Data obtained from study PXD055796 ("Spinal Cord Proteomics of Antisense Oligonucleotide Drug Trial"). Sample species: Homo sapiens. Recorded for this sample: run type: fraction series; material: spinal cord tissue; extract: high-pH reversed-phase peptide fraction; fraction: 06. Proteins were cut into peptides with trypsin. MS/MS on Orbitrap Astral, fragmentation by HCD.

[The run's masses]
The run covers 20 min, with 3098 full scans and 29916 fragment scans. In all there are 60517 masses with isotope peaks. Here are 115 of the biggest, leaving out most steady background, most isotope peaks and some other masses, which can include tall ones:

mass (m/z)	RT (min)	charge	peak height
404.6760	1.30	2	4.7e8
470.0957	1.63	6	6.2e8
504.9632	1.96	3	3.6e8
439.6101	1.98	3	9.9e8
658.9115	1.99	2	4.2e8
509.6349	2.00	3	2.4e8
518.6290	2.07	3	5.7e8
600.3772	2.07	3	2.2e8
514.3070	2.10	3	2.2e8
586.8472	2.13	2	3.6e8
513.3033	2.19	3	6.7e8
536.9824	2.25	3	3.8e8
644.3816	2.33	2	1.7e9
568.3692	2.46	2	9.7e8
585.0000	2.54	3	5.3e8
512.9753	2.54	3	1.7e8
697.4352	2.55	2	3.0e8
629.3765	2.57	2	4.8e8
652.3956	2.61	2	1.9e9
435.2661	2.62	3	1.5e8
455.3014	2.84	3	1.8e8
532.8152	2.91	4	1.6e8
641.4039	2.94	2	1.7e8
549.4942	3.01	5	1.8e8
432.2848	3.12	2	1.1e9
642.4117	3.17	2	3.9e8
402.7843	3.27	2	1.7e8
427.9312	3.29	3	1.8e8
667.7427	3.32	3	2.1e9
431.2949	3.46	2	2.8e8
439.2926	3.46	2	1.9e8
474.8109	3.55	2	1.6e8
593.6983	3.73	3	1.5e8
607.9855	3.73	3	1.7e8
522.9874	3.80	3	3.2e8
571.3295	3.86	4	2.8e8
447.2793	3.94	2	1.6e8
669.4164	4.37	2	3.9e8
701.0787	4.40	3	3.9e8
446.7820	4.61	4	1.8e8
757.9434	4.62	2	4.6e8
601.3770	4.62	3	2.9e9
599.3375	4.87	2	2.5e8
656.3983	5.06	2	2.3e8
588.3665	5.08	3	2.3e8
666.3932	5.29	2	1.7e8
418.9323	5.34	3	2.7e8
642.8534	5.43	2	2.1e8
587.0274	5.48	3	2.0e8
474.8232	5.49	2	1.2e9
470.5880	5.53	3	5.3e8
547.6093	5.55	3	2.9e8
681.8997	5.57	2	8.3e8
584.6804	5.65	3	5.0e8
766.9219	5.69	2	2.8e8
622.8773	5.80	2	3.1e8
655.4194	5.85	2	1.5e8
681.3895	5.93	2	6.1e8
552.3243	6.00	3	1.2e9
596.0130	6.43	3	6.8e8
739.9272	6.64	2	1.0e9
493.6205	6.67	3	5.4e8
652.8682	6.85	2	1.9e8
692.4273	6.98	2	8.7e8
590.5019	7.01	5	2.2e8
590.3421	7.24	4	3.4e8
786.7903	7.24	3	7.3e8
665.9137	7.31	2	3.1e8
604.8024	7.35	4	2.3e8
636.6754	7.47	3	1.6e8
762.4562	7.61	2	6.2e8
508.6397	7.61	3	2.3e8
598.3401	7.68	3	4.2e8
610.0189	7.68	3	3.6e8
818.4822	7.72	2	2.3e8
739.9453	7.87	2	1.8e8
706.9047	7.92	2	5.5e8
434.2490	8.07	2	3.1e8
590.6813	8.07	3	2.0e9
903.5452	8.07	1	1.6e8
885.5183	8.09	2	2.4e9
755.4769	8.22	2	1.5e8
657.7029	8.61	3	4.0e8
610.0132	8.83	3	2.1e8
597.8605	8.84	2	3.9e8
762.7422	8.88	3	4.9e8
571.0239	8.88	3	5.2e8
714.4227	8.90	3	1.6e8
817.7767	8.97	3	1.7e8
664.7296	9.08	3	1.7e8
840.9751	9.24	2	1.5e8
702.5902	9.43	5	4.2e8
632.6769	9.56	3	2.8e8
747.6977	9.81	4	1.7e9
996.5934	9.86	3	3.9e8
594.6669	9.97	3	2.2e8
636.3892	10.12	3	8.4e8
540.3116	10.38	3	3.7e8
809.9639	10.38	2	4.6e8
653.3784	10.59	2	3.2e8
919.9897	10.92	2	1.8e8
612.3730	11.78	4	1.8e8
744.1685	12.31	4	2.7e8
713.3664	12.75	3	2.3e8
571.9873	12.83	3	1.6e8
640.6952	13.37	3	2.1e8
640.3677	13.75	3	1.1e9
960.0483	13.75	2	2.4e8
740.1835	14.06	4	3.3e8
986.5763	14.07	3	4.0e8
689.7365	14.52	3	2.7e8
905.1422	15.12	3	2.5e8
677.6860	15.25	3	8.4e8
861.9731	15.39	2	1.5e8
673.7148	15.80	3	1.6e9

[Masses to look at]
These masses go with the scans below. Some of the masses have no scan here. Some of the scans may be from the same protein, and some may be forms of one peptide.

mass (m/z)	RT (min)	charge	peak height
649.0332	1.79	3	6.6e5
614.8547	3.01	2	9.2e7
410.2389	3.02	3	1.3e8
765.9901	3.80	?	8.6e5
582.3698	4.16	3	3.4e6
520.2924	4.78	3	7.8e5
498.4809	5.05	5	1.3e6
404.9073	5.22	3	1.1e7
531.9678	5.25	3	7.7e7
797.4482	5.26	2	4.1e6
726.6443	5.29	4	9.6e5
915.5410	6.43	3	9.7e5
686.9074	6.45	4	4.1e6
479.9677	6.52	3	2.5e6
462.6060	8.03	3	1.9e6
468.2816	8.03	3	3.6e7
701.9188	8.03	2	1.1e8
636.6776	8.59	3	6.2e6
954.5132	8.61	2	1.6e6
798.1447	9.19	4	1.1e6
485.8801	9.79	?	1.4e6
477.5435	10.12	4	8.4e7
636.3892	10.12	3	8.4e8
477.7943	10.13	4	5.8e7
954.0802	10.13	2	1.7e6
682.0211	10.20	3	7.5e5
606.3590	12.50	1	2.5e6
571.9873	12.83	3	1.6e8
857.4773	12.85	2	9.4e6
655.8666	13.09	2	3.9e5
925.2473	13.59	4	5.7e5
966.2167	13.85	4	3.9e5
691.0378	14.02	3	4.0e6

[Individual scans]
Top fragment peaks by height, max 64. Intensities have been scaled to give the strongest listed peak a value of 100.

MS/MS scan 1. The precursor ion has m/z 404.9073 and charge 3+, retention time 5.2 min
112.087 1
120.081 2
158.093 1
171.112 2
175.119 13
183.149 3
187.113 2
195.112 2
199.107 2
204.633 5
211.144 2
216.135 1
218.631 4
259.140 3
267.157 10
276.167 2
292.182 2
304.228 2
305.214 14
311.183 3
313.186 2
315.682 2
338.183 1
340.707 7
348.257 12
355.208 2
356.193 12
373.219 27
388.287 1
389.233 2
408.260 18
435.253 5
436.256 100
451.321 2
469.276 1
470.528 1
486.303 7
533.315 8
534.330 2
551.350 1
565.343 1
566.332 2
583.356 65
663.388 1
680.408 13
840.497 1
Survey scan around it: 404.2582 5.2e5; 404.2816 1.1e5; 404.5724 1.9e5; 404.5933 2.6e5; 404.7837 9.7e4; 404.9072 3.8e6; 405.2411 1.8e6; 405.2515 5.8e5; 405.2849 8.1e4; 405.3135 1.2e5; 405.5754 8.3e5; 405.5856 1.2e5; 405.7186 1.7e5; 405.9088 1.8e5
Matches:
- (+304.21)-MPPPLPTR: high, 99%
What each peak is:
ion	m/z
y1	175.12
y2	276.17
y3	373.22
y3++	187.11
y4	486.30
y5	583.36
y5++	292.18
y6	680.41
y6++	340.71
y7++	389.23
b1	436.26
b5	840.50
y1-NH3	158.09
y2-NH3	259.14
y3-H2O	355.21
y3-NH3	356.19
y4-NH3	469.28
y5-H2O	565.34
y5-NH3	566.33
y6-NH3	663.39
a1	408.26
int PT-CO	171.11
int PL-CO	183.15
int PP	195.11
int PT	199.11
int PL	211.14
R-NH3 immonium	112.09
cleaved tag	305.21

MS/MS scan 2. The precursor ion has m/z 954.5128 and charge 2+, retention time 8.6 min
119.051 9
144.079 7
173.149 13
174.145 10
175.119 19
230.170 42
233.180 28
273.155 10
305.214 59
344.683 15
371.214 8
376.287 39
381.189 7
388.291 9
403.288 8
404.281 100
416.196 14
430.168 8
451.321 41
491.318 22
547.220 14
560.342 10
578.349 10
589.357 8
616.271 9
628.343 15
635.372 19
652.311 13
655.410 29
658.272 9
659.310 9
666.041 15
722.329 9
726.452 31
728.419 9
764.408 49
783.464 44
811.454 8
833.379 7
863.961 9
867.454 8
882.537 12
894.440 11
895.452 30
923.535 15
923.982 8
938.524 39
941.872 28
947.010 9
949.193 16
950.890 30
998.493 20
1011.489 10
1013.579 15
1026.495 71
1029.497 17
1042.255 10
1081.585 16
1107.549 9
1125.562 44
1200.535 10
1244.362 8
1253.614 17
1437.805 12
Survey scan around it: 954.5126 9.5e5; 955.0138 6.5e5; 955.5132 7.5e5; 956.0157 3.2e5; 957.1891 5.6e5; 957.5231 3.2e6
Matches:
- (+304.21)-VSSGEMMVGGLAPGRR: fairly high, 90%
What each peak is:
ion	m/z
y1	175.12
y8	783.46
y9	882.54
y10	1013.58
b1	404.28
b2	491.32
b3	578.35
b4	635.37
b5	764.41
b6	895.45
b7	1026.50
b8	1125.56
b15++	867.45
y3-NH3	371.21
b3-H2O	560.34
b8-H2O	1107.55
a1	376.29
a7	998.49
cleaved tag	305.21

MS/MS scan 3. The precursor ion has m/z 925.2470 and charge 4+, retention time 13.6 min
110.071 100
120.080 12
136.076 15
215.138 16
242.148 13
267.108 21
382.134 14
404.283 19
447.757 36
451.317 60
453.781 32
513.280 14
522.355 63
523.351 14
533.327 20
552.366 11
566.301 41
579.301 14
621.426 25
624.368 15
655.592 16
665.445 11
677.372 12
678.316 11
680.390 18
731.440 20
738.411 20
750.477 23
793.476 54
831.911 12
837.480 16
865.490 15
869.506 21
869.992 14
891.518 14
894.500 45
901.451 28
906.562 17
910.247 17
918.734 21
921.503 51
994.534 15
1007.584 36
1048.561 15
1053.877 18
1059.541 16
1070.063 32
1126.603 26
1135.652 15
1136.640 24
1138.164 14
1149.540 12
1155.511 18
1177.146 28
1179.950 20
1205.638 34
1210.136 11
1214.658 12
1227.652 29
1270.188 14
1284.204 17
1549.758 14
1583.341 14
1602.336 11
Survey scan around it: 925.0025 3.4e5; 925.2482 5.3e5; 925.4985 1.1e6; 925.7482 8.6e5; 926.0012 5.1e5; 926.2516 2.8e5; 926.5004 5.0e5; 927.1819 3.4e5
Matches:
- (+304.21)-VEFLLLEGATGFRPSGC(+57.02)ITTIHEDEVAK(+304.21): high, 99%
What each peak is:
ion	m/z
y1	451.32
y2	522.36
y3	621.43
y4	750.48
y5	865.49
y6	994.53
y7++	566.30
y26++	1583.34
b1	404.28
b2	533.33
b3	680.39
b4	793.48
b5	906.56
b13++	869.51
b17++	1070.06
b18++	1126.60
b19++	1177.15
b20++	1227.65
b21++	1284.20
b26+++	1059.54
int IT	215.14
int HE	267.11
int HED	382.13
H immonium	110.07
F immonium	120.08

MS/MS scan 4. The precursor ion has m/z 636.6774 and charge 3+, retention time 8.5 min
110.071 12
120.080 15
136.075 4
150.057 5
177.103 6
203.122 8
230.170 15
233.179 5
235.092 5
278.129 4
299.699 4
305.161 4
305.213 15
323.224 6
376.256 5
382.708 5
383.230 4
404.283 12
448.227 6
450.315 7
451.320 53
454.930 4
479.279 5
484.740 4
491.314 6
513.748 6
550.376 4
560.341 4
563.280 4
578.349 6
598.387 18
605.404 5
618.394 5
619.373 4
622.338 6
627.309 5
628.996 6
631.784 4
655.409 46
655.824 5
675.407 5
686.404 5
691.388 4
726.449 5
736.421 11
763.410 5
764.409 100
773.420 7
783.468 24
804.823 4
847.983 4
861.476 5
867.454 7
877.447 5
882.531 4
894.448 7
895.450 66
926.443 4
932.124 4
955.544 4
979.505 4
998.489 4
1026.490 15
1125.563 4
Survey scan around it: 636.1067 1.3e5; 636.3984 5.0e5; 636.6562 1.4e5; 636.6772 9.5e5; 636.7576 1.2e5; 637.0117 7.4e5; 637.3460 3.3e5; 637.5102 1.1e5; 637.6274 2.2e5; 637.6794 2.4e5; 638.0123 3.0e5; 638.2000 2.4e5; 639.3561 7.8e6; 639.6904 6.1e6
The same neutral mass as scan 2, in a different charge state and at about the same time. Recurring here: that scan's b3, b5, b6, b7, b8, b15++, y8 and y9.
Matches:
- (+304.21)-VSSGEMMVGGLAPGRR: fairly high, 90%
What each peak is:
ion	m/z
y8	783.47
y9	882.53
b1	404.28
b2	491.31
b3	578.35
b5	764.41
b6	895.45
b7	1026.49
b8	1125.56
b15++	867.45
b3-H2O	560.34
b6-H2O	877.45
a5	736.42
cleaved tag	305.21

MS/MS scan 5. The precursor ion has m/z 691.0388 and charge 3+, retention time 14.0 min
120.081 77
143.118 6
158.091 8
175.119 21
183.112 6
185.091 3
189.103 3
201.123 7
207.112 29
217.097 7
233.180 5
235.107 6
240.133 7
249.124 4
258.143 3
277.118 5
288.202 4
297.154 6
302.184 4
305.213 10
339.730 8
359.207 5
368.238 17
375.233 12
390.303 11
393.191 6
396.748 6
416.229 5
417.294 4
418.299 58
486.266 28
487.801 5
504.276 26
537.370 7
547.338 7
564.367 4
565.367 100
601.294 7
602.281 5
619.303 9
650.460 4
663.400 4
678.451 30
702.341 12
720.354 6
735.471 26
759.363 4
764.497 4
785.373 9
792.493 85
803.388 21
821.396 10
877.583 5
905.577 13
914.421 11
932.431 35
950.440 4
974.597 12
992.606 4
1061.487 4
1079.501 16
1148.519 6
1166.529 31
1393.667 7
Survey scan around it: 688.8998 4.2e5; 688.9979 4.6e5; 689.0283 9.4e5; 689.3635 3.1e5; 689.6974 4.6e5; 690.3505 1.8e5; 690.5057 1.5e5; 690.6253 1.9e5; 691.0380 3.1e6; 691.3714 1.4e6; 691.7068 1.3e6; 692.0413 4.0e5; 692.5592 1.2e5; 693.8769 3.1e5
Matches: unassigned

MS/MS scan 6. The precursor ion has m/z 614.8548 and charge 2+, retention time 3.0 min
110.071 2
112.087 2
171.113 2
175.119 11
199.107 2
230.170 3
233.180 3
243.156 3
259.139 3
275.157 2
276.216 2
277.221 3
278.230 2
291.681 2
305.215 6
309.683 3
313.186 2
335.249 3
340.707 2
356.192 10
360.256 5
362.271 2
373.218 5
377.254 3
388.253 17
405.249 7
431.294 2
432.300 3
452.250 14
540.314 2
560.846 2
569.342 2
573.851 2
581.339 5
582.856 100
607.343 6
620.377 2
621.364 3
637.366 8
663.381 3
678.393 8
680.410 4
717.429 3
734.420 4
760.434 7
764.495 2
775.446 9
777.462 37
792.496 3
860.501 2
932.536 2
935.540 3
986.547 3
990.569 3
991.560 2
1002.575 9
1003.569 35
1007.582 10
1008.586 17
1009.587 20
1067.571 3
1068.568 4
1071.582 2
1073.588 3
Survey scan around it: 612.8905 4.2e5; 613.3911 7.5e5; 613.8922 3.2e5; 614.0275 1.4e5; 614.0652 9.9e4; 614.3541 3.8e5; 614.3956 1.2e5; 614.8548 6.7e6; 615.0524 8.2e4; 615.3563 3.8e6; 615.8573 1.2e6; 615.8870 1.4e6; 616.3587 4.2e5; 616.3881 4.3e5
Against scan 1, this peptide measures about 15.99 Da heavier. The peaks in common include that scan's y1, y3, y6 and y6++. Shifted by that mass: scan 1's b1 to 452.25.
Matches:
- (+304.21)-M(+15.99)PPPLPTR: high, 98%
What each peak is:
ion	m/z
y1	175.12
y3	373.22
y6	680.41
y6++	340.71
y7	777.46
b1	452.25
y2-NH3	259.14
y3-NH3	356.19
y6-NH3	663.38
y7-NH3	760.43
b5-CH4SO	792.50
b6-H2O	935.54
prec-CH4SO++	582.86
int PPPL	405.25
R-NH3 immonium	112.09
cleaved tag	305.22

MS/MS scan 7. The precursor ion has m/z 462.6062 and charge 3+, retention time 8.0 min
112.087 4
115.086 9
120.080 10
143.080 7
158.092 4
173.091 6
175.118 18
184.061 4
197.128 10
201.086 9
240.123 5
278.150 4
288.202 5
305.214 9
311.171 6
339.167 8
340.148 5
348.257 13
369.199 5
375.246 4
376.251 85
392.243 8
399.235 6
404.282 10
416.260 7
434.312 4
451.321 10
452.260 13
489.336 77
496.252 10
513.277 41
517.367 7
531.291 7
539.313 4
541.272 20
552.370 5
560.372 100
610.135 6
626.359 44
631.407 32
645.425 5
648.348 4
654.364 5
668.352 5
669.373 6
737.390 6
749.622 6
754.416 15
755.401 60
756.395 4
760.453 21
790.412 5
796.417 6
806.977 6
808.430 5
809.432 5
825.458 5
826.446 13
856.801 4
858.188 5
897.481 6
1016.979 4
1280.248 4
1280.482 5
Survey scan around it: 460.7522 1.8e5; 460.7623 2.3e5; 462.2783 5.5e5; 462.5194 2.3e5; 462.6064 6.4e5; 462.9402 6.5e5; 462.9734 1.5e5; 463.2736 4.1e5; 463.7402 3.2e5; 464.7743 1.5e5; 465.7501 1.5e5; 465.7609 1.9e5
Matches:
- (+304.21)-ALAAELN(-17.03)QLR: medium, 70%
- something else: very low, 30%
What each peak is:
ion	m/z
y1	175.12
y2	288.20
y3	416.26
y4	513.28
y5	626.36
y6	755.40
y7	826.45
y8	897.48
b1	376.25
b2	489.34
b3	560.37
b4	631.41
b5	760.45
y1-NH3	158.09
y3-NH3	399.24
y4-NH3	496.25
y6-H2O	737.39
y6-H2O++	369.20
y7-H2O	808.43
a1	348.26
int AA-CO	115.09
int AA	143.08
int AE-CO	173.09
int AE	201.09
int LN(-17.03)Q	339.17
int ELN(-17.03)	340.15
R-NH3 immonium	112.09
cleaved tag	305.21

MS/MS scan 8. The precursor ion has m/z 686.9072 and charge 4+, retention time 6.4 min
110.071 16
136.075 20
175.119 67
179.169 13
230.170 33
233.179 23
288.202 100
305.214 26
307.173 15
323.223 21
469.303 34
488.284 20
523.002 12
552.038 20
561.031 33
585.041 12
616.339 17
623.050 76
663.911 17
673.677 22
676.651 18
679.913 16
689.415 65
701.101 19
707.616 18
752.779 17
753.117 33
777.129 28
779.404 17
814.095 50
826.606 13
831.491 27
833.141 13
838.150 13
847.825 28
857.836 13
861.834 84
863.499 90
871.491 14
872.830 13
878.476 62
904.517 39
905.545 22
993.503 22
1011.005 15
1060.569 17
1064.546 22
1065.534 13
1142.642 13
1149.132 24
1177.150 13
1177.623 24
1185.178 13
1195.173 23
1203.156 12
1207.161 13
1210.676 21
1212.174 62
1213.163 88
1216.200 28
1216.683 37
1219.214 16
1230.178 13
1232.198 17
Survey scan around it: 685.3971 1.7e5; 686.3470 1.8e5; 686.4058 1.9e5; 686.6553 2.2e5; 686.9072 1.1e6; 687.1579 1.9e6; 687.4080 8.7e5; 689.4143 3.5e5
Matches:
- (+304.21)-AK(+304.21)EPTK(+304.21)LADVYQAELR: high, 99%
What each peak is:
ion	m/z
y1	175.12
y2	288.20
y4	488.28
y5	616.34
y6	779.40
y7	878.48
y8	993.50
y9	1064.55
y10	1177.62
y13++	904.52
y15++	1185.18
b3++	469.30
b7+++	561.03
b9+++	623.05
b12+++	753.12
Y immonium	136.08
cleaved tag	305.21

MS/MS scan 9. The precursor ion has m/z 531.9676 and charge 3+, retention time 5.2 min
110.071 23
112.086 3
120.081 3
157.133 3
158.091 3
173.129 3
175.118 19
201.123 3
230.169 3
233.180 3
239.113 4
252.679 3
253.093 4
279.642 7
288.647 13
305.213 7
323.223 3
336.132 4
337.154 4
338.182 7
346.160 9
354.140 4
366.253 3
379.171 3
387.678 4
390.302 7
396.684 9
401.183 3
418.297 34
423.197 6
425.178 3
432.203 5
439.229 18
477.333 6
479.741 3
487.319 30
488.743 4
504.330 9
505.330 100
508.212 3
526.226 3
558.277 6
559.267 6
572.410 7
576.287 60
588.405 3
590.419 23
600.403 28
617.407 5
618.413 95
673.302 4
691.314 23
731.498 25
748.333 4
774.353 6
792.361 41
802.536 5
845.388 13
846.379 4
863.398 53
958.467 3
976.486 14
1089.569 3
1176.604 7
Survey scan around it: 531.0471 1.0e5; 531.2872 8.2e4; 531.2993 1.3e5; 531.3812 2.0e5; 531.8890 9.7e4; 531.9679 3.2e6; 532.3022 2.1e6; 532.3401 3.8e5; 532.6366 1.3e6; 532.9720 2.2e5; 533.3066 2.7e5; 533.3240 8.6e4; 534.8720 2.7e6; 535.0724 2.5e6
Matches:
- (+304.21)-LSIIATDHTYR: high, 99%
What each peak is:
ion	m/z
y1	175.12
y2	338.18
y3	439.23
y4	576.29
y4++	288.65
y5	691.31
y5++	346.16
y6	792.36
y6++	396.68
y7	863.40
y7++	432.20
y8	976.49
y8++	488.74
y9	1089.57
y10	1176.60
b1	418.30
b2	505.33
b3	618.41
b4	731.50
b5	802.54
y1-NH3	158.09
y4-H2O	558.28
y4-NH3	559.27
y4-H2O++	279.64
y5-H2O	673.30
y5-H2O++	337.15
y6-H2O	774.35
y6-H2O++	387.68
y7-H2O	845.39
y7-NH3	846.38
y7-H2O++	423.20
y8-H2O	958.47
y8-H2O++	479.74
b2-H2O	487.32
b3-H2O	600.40
a1	390.30
a2	477.33
a3	590.42
int SI-CO	173.13
int SI	201.12
int HT	239.11
int DH	253.09
int TDH-H2O	336.13
int TDH	354.14
int ATDH	425.18
H immonium	110.07
R-NH3 immonium	112.09
cleaved tag	305.21

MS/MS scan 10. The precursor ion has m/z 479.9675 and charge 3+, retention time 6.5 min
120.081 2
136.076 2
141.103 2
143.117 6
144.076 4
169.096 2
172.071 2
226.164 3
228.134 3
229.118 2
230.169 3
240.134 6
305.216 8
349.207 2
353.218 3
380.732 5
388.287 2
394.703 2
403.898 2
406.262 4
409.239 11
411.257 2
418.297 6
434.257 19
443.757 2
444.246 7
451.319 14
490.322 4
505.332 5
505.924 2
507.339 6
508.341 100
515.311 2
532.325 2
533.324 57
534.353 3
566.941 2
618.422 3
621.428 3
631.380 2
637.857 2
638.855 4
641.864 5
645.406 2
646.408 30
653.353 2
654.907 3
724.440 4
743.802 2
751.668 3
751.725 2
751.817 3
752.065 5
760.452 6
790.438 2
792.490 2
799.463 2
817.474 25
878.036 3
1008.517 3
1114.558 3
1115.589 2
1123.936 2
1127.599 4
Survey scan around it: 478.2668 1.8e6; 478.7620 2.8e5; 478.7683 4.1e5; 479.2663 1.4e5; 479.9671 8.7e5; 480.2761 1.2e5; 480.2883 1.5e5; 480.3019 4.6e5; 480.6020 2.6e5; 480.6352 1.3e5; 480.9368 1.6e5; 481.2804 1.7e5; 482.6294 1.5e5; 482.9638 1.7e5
Matches:
- (+304.21)-EVLNGLGK(+304.21): high, 99%
What each peak is:
ion	m/z
y1	451.32
y1++	226.16
y2	508.34
y3	621.43
y5	792.49
b1	434.26
b2	533.32
b3	646.41
b4	760.45
b5	817.47
b2-H2O	515.31
b5-H2O	799.46
a1	406.26
a2	505.33
int NG-CO	144.08
int NG	172.07
int LN	228.13
cleaved tag	305.22

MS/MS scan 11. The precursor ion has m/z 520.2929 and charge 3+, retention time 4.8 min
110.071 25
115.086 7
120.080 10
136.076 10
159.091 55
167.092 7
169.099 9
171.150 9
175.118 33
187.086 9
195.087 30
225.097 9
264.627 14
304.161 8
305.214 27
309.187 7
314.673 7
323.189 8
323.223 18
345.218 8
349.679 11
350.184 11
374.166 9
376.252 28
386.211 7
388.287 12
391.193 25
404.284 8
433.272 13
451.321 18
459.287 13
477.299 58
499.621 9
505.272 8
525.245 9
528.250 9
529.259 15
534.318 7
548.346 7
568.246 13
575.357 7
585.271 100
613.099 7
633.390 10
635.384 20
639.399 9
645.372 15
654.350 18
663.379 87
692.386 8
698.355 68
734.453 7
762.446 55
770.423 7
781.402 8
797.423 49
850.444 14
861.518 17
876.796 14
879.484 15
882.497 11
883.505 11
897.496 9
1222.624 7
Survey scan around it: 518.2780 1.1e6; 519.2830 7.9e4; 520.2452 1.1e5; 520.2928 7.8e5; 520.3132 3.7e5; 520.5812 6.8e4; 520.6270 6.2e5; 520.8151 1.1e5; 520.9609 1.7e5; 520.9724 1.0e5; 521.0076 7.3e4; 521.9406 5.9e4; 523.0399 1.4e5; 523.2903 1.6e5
Matches:
- (+304.21)-ATWVVLGHSER: high, 99%
What each peak is:
ion	m/z
y1	175.12
y2	304.16
y3	391.19
y4	528.25
y4++	264.63
y5	585.27
y6	698.36
y6++	349.68
y7	797.42
b1	376.25
b2	477.30
b3	663.38
b4	762.45
b5	861.52
y3-NH3	374.17
y5-NH3	568.25
b2-H2O	459.29
b3-H2O	645.37
a3	635.38
a4	734.45
int GH-CO	167.09
int GH	195.09
int HS	225.10
H immonium	110.07
W immonium	159.09
cleaved tag	305.21

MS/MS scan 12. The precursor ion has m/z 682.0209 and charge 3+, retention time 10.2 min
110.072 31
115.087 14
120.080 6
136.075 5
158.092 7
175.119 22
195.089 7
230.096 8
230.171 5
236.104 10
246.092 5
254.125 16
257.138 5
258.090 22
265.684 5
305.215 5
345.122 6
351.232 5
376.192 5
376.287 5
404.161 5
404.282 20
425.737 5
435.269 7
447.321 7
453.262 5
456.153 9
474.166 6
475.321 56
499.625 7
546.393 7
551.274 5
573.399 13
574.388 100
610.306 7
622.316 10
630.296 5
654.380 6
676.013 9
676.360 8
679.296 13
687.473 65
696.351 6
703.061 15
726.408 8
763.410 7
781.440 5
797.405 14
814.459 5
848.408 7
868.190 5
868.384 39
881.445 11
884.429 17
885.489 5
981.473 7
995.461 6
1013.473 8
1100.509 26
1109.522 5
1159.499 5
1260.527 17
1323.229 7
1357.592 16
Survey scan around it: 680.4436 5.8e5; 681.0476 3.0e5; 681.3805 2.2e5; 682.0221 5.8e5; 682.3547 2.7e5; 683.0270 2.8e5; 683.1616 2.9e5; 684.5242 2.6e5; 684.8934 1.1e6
Matches:
- (+304.21)-VAVLPC(+57.02)SESTTC(+57.02)LFR: high, 99%
What each peak is:
ion	m/z
y1	175.12
y3	435.27
y5	696.35
y6	797.41
y7	884.43
y8	1013.47
y9	1100.51
y10	1260.53
y11	1357.59
y11++	679.30
b1	404.28
b2	475.32
b3	574.39
b4	687.47
y1-NH3	158.09
y8-H2O	995.46
a1	376.29
a2	447.32
a3	546.39
prec-H2O+++	676.01
int PC(+57.02)-CO	230.10
int PC(+57.02)	258.09
int PC(+57.02)S	345.12
int PC(+57.02)SE	474.17
F immonium	120.08
cleaved tag	305.22

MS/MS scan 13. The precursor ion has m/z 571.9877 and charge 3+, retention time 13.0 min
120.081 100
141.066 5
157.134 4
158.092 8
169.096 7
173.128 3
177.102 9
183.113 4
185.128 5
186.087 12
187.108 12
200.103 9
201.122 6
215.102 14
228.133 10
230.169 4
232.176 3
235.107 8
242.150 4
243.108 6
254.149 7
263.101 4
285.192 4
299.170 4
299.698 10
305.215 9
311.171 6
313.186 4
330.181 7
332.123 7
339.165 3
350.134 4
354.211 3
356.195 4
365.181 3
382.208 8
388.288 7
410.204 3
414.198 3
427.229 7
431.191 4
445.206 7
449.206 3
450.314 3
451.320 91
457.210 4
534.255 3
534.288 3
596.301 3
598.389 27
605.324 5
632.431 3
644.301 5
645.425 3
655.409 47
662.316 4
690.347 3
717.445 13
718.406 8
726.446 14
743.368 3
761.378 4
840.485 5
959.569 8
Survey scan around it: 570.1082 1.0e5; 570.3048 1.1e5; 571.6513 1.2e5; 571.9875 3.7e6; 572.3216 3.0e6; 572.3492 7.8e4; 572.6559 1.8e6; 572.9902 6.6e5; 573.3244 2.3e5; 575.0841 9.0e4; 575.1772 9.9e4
Matches:
- VDFSLAGALNAGFK(+304.21): high, 99%
What each peak is:
ion	m/z
y1	451.32
y2	598.39
y2++	299.70
y3	655.41
y4	726.45
y5	840.49
b2	215.10
b4	449.21
b7	690.35
b8	761.38
b4-H2O	431.19
b8-H2O	743.37
a2	187.11
int LA-CO	157.13
int NA-CO	158.09
int SL-CO	173.13
int SL-H2O	183.11
int LA	185.13
int NA	186.09
int AGA	200.10
int SL	201.12
int LN	228.13
int FS	235.11
int LAG	242.15
int NAG	243.11
int DF	263.10
int ALN	299.17
int LAGA	313.19
int DFS-H2O	332.12
int DFS	350.13
int GALN	356.20
F immonium	120.08
cleaved tag	305.22

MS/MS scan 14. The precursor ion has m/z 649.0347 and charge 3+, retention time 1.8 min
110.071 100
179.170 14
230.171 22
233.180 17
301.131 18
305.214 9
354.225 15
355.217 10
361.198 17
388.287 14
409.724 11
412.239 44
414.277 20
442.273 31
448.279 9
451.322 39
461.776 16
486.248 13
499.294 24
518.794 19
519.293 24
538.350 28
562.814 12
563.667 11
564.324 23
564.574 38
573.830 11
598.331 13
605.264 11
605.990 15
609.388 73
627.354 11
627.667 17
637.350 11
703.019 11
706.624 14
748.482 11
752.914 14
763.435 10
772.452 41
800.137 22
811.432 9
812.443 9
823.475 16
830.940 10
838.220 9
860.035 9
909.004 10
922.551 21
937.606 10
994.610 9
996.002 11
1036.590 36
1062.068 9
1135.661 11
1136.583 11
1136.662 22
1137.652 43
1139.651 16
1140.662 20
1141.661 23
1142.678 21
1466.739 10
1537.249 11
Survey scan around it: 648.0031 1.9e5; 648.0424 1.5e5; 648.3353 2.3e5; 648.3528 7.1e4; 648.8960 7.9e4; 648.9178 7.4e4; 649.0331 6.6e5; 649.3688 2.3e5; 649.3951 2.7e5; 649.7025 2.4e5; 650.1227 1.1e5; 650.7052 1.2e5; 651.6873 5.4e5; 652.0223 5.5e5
Matches:
- (+304.21)-HGPINVNHYASK(+304.21): high, 99%
What each peak is:
ion	m/z
y1	451.32
y2	538.35
y3	609.39
y4	772.45
b1	442.27
b2	499.29
b4++	355.22
b5	823.48
b5++	412.24
b6	922.55
b6++	461.78
b7	1036.59
b7++	518.79
a1	414.28
int HY	301.13
H immonium	110.07
cleaved tag	305.21
b7++ iso1	519.29

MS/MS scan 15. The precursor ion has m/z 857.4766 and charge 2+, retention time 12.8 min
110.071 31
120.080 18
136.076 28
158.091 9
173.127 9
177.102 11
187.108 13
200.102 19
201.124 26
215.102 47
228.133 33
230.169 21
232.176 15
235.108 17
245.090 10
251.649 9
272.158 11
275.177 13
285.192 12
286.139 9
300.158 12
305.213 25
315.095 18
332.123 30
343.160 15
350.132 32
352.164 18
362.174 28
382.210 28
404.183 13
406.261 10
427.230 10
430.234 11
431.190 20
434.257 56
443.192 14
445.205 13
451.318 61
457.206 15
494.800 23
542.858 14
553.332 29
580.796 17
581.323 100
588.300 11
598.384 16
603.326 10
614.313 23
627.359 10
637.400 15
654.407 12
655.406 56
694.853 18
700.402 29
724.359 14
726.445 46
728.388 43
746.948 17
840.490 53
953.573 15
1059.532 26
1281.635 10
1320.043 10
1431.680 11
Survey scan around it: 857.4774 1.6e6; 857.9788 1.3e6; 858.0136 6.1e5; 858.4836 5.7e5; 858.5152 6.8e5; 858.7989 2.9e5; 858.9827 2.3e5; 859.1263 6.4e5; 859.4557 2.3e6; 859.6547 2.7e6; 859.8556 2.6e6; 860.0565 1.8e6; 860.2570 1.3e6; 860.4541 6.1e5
The same neutral mass as scan 13, at another charge and at about the same time. Recurring here: that scan's b2, y1, y2, y3, y4 and y5.
Matches:
- VDFSLAGALNAGFK(+304.21): high, 99%
What each peak is:
ion	m/z
y1	451.32
y2	598.38
y3	655.41
y4	726.45
y5	840.49
y6	953.57
b2	215.10
b3	362.17
b11	1059.53
y3-H2O	637.40
b4-H2O	431.19
a2	187.11
int AGA	200.10
int SLA	272.16
int DFS-H2O	332.12
int DFS	350.13
F immonium	120.08
cleaved tag	305.21

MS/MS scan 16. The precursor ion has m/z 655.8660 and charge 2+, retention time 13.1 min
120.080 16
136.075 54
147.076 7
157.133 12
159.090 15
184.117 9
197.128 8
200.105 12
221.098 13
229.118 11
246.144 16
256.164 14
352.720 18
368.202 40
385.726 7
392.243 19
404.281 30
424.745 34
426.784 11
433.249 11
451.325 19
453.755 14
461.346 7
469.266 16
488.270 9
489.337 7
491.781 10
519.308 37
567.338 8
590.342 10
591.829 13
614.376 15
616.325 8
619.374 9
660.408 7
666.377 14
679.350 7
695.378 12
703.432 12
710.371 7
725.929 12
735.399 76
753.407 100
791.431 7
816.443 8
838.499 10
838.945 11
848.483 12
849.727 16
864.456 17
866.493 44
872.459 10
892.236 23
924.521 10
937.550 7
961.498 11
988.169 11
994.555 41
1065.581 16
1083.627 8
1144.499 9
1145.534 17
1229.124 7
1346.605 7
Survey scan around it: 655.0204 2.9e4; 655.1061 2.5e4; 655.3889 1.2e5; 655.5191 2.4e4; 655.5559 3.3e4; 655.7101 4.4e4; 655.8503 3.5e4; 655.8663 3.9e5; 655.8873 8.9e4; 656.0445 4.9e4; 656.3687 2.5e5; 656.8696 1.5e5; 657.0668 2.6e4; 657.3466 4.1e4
Matches:
- (+304.21)-VDFSLAGALN: high, 99%
What each peak is:
ion	m/z
y2	246.14
b1	404.28
b2	519.31
b3	666.38
b4	753.41
b5	866.49
b7	994.56
b8	1065.58
y2-NH3	229.12
b4-H2O	735.40
b5-H2O	848.48
a5	838.50
F immonium	120.08

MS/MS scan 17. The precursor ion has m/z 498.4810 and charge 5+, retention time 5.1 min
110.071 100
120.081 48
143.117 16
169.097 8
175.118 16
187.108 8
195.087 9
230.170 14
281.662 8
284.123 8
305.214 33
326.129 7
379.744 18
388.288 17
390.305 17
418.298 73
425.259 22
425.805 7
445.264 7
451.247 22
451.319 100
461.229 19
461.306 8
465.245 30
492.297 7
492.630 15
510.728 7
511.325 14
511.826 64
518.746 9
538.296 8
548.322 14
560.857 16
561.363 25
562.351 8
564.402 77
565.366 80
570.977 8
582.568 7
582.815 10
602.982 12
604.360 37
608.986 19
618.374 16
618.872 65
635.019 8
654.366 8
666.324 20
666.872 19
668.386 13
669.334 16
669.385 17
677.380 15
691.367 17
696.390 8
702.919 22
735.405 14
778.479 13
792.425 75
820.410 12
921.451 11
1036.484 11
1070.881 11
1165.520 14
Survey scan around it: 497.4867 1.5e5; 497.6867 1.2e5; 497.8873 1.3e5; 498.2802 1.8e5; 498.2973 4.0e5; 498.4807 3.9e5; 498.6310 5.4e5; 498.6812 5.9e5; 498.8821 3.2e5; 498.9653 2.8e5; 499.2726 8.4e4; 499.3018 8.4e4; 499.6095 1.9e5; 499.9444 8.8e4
Matches:
- (+304.21)-IFVGGIK(+304.21)EDTEEHHLR: low, 50%
- (+304.21)-LFVGGIK(+304.21)EDTEEHHLR: low, 50%
Leucine and isoleucine cannot be told apart here.
What each peak is, taking the likeliest candidate:
ion	m/z
y1	175.12
y3	425.26
y4++	281.66
y5	691.37
y6	820.41
y7	921.45
y7++	461.23
y8	1036.48
y8++	518.75
y9	1165.52
y11+++	570.98
y13+++	608.99
b1	418.30
b2	565.37
b5	778.48
a1	390.31
int K(+304.21)ED	677.38
H immonium	110.07
F immonium	120.08
cleaved tag	305.21

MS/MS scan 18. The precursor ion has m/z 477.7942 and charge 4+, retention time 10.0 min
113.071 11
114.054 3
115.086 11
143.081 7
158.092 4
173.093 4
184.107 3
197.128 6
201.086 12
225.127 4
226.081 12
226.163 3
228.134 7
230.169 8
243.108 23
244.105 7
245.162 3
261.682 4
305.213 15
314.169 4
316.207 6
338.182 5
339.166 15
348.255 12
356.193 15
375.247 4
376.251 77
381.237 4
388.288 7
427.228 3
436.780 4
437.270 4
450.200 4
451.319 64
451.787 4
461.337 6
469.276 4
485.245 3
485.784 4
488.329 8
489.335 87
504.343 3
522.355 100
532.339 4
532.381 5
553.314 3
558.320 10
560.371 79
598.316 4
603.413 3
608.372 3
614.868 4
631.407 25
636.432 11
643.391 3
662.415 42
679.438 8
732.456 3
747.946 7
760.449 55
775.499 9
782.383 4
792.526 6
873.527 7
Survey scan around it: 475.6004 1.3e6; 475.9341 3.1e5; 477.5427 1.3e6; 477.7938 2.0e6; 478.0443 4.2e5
Matches:
- (+304.21)-ALAAELN(+0.98)QLRAK(+304.21) as its M+1 isotope: medium, 65%
- (+304.21)-ALAAELNQ(+0.98)LRAK(+304.21) as its M+1 isotope: very low, 25%
What each peak is, taking the likeliest candidate:
ion	m/z
y1	451.32
y1++	226.16
y2	522.36
y2++	261.68
b1	376.25
b2	489.34
b3	560.37
b4	631.41
b5	760.45
b6	873.53
y2-H2O	504.34
y5-NH3++	451.79
a1	348.26
a2	461.34
a3	532.38
a4	603.41
a5	732.46
int AA-CO	115.09
int AA	143.08
int AE-CO	173.09
int AE	201.09
int AEL	314.17
cleaved tag	305.21

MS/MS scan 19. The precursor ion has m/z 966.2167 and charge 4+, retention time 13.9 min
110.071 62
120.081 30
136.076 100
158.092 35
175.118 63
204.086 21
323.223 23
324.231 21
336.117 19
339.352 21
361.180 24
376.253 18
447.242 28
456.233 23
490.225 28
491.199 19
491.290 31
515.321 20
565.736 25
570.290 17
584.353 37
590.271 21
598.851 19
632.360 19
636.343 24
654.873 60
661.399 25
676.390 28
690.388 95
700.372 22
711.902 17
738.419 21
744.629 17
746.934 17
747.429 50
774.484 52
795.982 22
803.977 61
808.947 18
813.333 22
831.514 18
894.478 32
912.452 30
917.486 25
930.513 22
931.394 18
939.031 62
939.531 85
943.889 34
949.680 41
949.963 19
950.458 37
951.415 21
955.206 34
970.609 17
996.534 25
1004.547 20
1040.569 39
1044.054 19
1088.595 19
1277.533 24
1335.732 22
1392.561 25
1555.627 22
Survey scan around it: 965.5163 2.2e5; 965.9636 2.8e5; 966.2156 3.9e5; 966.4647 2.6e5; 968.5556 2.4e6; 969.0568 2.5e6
Matches:
- (+304.21)-WGLLPVSHNALLVGDMAYYDFNGEM(+15.99)EQEADR as its M+1 isotope: medium, 75%
- (+304.21)-WGLLPVSHNALLVGDMAYYDFN(+0.98)GEM(+15.99)EQEADR: very low, 5%
- (+304.21)-WGLLPVSHNALLVGDM(+15.99)AYYDFNGEMEQEADR as its M+1 isotope: very low, 5%
What each peak is, taking the likeliest candidate:
ion	m/z
y1	175.12
y3	361.18
y4	490.23
b1	491.29
b3	661.40
b4	774.48
b6	970.61
b9++	654.87
b10++	690.39
b11++	746.93
b15++	939.03
b16++	1004.55
y1-NH3	158.09
y11-CH4SO	1277.53
y12-CH4SO	1392.56
y13-CH4SO	1555.63
b11-NH3++	738.42
b15-NH3++	930.51
prec-CH4SO++++	949.96
H immonium	110.07
F immonium	120.08
Y immonium	136.08
b11++ iso1	747.43
b15++ iso1	939.53

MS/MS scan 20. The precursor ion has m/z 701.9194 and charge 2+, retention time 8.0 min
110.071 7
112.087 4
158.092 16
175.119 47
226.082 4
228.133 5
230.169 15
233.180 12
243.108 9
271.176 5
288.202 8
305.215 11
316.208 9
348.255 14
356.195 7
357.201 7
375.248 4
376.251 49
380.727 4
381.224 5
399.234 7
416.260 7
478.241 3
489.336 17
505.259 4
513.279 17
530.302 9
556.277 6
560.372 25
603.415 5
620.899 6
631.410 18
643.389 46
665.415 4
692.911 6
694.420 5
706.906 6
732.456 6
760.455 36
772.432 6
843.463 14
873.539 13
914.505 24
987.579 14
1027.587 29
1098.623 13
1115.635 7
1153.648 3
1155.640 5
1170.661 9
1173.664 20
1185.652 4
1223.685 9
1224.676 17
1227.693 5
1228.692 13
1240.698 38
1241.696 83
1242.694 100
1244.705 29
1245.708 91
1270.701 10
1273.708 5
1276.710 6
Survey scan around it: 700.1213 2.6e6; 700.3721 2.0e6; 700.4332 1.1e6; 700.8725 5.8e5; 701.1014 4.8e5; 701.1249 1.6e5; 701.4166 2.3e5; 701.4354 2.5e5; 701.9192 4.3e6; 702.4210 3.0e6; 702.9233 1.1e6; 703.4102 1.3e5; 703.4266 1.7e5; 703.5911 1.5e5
Matches:
- (+304.21)-ALAAELNQLR: high, 99%
What each peak is:
ion	m/z
y1	175.12
y2	288.20
y3	416.26
y4	530.30
y5	643.39
y6	772.43
y7	843.46
y8	914.51
y9	1027.59
b1	376.25
b2	489.34
b3	560.37
b4	631.41
b5	760.46
b6	873.54
b7	987.58
b8	1115.64
y1-NH3	158.09
y2-NH3	271.18
y3-NH3	399.23
y4-NH3	513.28
b8-NH3	1098.62
a1	348.26
a4	603.42
a5	732.46
prec-H2O++	692.91
int LN	228.13
int NQ	243.11
int LNQ	356.20
R-NH3 immonium	112.09
cleaved tag	305.22

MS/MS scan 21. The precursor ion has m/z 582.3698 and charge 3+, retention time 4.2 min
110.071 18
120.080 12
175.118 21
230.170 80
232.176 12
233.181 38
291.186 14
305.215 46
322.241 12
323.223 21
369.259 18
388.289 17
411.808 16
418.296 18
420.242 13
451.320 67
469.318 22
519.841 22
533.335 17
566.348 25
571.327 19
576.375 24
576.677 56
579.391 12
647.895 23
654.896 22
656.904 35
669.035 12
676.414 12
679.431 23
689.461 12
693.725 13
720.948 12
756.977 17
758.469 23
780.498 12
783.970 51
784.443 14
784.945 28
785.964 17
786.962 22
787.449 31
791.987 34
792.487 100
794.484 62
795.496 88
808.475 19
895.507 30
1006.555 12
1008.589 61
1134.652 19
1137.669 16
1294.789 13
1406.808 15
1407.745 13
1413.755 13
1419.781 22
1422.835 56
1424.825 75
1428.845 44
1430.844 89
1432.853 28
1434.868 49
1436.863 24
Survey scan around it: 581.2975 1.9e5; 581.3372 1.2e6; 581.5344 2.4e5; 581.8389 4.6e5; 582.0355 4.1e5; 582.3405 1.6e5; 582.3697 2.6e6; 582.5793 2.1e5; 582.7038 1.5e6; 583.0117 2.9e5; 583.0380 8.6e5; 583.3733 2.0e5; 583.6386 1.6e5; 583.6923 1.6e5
Matches:
- (+304.21)-K(+304.21)ISELDK(+304.21): high, 99%
What each peak is:
ion	m/z
y1	451.32
y2	566.35
y3	679.43
y4	808.48
y5	895.51
y6	1008.59
b1++	369.26
b3++	469.32
b6	1294.79
b6++	647.90
cleaved tag	305.22

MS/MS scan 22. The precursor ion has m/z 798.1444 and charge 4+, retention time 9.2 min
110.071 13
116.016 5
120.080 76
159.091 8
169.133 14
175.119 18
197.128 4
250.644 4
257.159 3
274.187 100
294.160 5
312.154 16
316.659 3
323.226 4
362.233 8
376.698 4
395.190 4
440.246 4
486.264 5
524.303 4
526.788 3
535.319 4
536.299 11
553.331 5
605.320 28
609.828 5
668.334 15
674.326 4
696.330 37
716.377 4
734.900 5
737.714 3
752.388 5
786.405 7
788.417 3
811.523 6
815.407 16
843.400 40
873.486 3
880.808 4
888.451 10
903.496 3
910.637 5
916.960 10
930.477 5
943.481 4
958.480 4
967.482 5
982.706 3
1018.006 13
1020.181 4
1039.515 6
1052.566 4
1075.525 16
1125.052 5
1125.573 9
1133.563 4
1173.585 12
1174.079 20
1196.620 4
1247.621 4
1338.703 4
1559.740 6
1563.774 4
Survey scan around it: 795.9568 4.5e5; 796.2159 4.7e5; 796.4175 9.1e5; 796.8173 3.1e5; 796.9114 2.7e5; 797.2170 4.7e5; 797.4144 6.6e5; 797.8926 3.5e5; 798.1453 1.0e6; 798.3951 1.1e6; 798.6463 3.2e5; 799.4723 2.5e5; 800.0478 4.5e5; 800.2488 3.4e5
Matches:
- (+304.21)-GSSC(+57.02)FPVDTTGFC(+57.02)LHSAIYAARPDVR as its M+1 isotope: high, 99%
What each peak is:
ion	m/z
y1	175.12
y2	274.19
y4	486.26
y11++	609.83
y13++	734.90
y15++	888.45
y16++	916.96
y17++	967.48
y18++	1018.01
y19++	1075.53
y20++	1125.05
y21++	1173.59
b1	362.23
b3	536.30
b4	696.33
b5	843.40
b7	1039.52
y2-NH3	257.16
y8-NH3	930.48
y12-NH3	1338.70
y17-H2O++	958.48
a4	668.33
int PV-CO	169.13
int PV	197.13
int PVD	312.15
H immonium	110.07
F immonium	120.08
y21++ iso1	1174.08

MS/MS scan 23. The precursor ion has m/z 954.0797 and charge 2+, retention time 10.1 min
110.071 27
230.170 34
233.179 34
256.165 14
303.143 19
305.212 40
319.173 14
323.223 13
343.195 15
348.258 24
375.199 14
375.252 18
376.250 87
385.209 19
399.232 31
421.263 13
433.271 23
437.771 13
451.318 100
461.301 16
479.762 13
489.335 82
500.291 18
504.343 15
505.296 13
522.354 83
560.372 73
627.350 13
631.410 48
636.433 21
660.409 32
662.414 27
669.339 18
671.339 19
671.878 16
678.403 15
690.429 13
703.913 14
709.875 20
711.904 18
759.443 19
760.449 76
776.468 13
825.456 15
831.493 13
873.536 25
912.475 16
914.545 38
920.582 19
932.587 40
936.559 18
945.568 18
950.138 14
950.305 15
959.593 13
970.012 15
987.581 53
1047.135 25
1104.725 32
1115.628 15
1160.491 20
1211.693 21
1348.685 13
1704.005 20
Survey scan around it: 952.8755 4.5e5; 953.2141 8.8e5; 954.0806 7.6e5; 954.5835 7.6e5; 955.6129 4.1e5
Relative to scan 20, this peptide measures about 504.32 Da heavier. Shared peaks include scan 20's b1, b2, b3, b4, b5, b6 and b7. Moved by the same mass: that scan's y3 to 920.58 (y5 here).
Matches:
- (+304.21)-ALAAELNQ(+0.98)LRAK(+304.21): fairly high, 90%
What each peak is:
ion	m/z
y1	451.32
y2	522.35
y5	920.58
b1	376.25
b2	489.34
b3	560.37
b4	631.41
b5	760.45
b6	873.54
b7	987.58
y2-H2O	504.34
b9-H2O	1211.69
a1	348.26
prec-NH3++	945.57
int LAA	256.17
int LAAE	385.21
int Q(+0.98)LR	399.23
cleaved tag	305.21

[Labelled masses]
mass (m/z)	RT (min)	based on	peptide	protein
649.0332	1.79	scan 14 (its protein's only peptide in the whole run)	(+304.21)-HGPINVNHYASK(+304.21)	NINJ1 (rests on one peptide)
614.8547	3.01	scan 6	(+304.21)-M(+15.99)PPPLPTR	GFAP
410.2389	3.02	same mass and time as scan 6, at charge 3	(+304.21)-M(+15.99)PPPLPTR	GFAP
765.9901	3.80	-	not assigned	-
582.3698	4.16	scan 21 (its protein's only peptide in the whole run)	(+304.21)-K(+304.21)ISELDK(+304.21)	TPH2 (rests on one peptide)
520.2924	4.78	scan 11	(+304.21)-ATWVVLGHSER	TPI1
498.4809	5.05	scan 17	(+304.21)-IFVGGIK(+304.21)EDTEEHHLR (I or L uncertain)	HNRNPA1 (or a close relative)
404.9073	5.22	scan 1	(+304.21)-MPPPLPTR	GFAP
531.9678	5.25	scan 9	(+304.21)-LSIIATDHTYR	COL6A1
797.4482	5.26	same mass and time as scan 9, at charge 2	(+304.21)-LSIIATDHTYR	COL6A1
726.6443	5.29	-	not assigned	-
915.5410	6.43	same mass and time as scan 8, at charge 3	(+304.21)-AK(+304.21)EPTK(+304.21)LADVYQAELR	GFAP
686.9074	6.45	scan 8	(+304.21)-AK(+304.21)EPTK(+304.21)LADVYQAELR	GFAP
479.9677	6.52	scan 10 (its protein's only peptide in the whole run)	(+304.21)-EVLNGLGK(+304.21)	MAOA (rests on one peptide)
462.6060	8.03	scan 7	(+304.21)-ALAAELN(-17.03)QLR (uncertain)	GFAP, if the peptide is right
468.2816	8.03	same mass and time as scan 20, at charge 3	(+304.21)-ALAAELNQLR	GFAP
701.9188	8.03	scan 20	(+304.21)-ALAAELNQLR	GFAP
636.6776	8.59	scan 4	(+304.21)-VSSGEMMVGGLAPGRR	GFAP
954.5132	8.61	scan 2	(+304.21)-VSSGEMMVGGLAPGRR	GFAP
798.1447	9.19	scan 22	(+304.21)-GSSC(+57.02)FPVDTTGFC(+57.02)LHSAIYAARPDVR as its M+1 isotope	ADD2
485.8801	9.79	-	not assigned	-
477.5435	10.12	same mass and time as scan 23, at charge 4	(+304.21)-ALAAELNQ(+0.98)LRAK(+304.21)	GFAP
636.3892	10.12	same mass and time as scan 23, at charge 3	(+304.21)-ALAAELNQ(+0.98)LRAK(+304.21)	GFAP
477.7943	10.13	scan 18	(+304.21)-ALAAELN(+0.98)QLRAK(+304.21) as its M+1 isotope (uncertain)	GFAP
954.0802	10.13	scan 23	(+304.21)-ALAAELNQ(+0.98)LRAK(+304.21)	GFAP
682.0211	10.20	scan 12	(+304.21)-VAVLPC(+57.02)SESTTC(+57.02)LFR	WWC1
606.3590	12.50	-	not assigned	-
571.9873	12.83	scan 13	VDFSLAGALNAGFK(+304.21)	GFAP
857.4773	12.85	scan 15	VDFSLAGALNAGFK(+304.21)	GFAP
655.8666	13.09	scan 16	(+304.21)-VDFSLAGALN	GFAP
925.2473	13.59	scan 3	(+304.21)-VEFLLLEGATGFRPSGC(+57.02)ITTIHEDEVAK(+304.21)	WWC1
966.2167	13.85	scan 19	(+304.21)-WGLLPVSHNALLVGDMAYYDFNGEM(+15.99)EQEADR as its M+1 isotope (modification uncertain)	ADD2
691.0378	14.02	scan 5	not assigned	-

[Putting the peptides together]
- Scans 1, 2, 4, 6, 8, 13, 15, 16, 18, 20 and 23: 7 peptides of Glial fibrillary acidic protein (GFAP, P14136). These scans cover residues 15-30, 42-63 and 96-121 of its 432 residues. Scan 7 may belong here too.
- Scans 3 and 12: 2 peptides of Protein KIBRA (WWC1, Q8IX03). These scans cover residues 481-508 and 700-714 of its 1113 residues.
- Scans 19 and 22: 2 peptides of Beta-adducin (ADD2, P35612). These scans cover residues 198-223 and 241-271 of its 726 residues.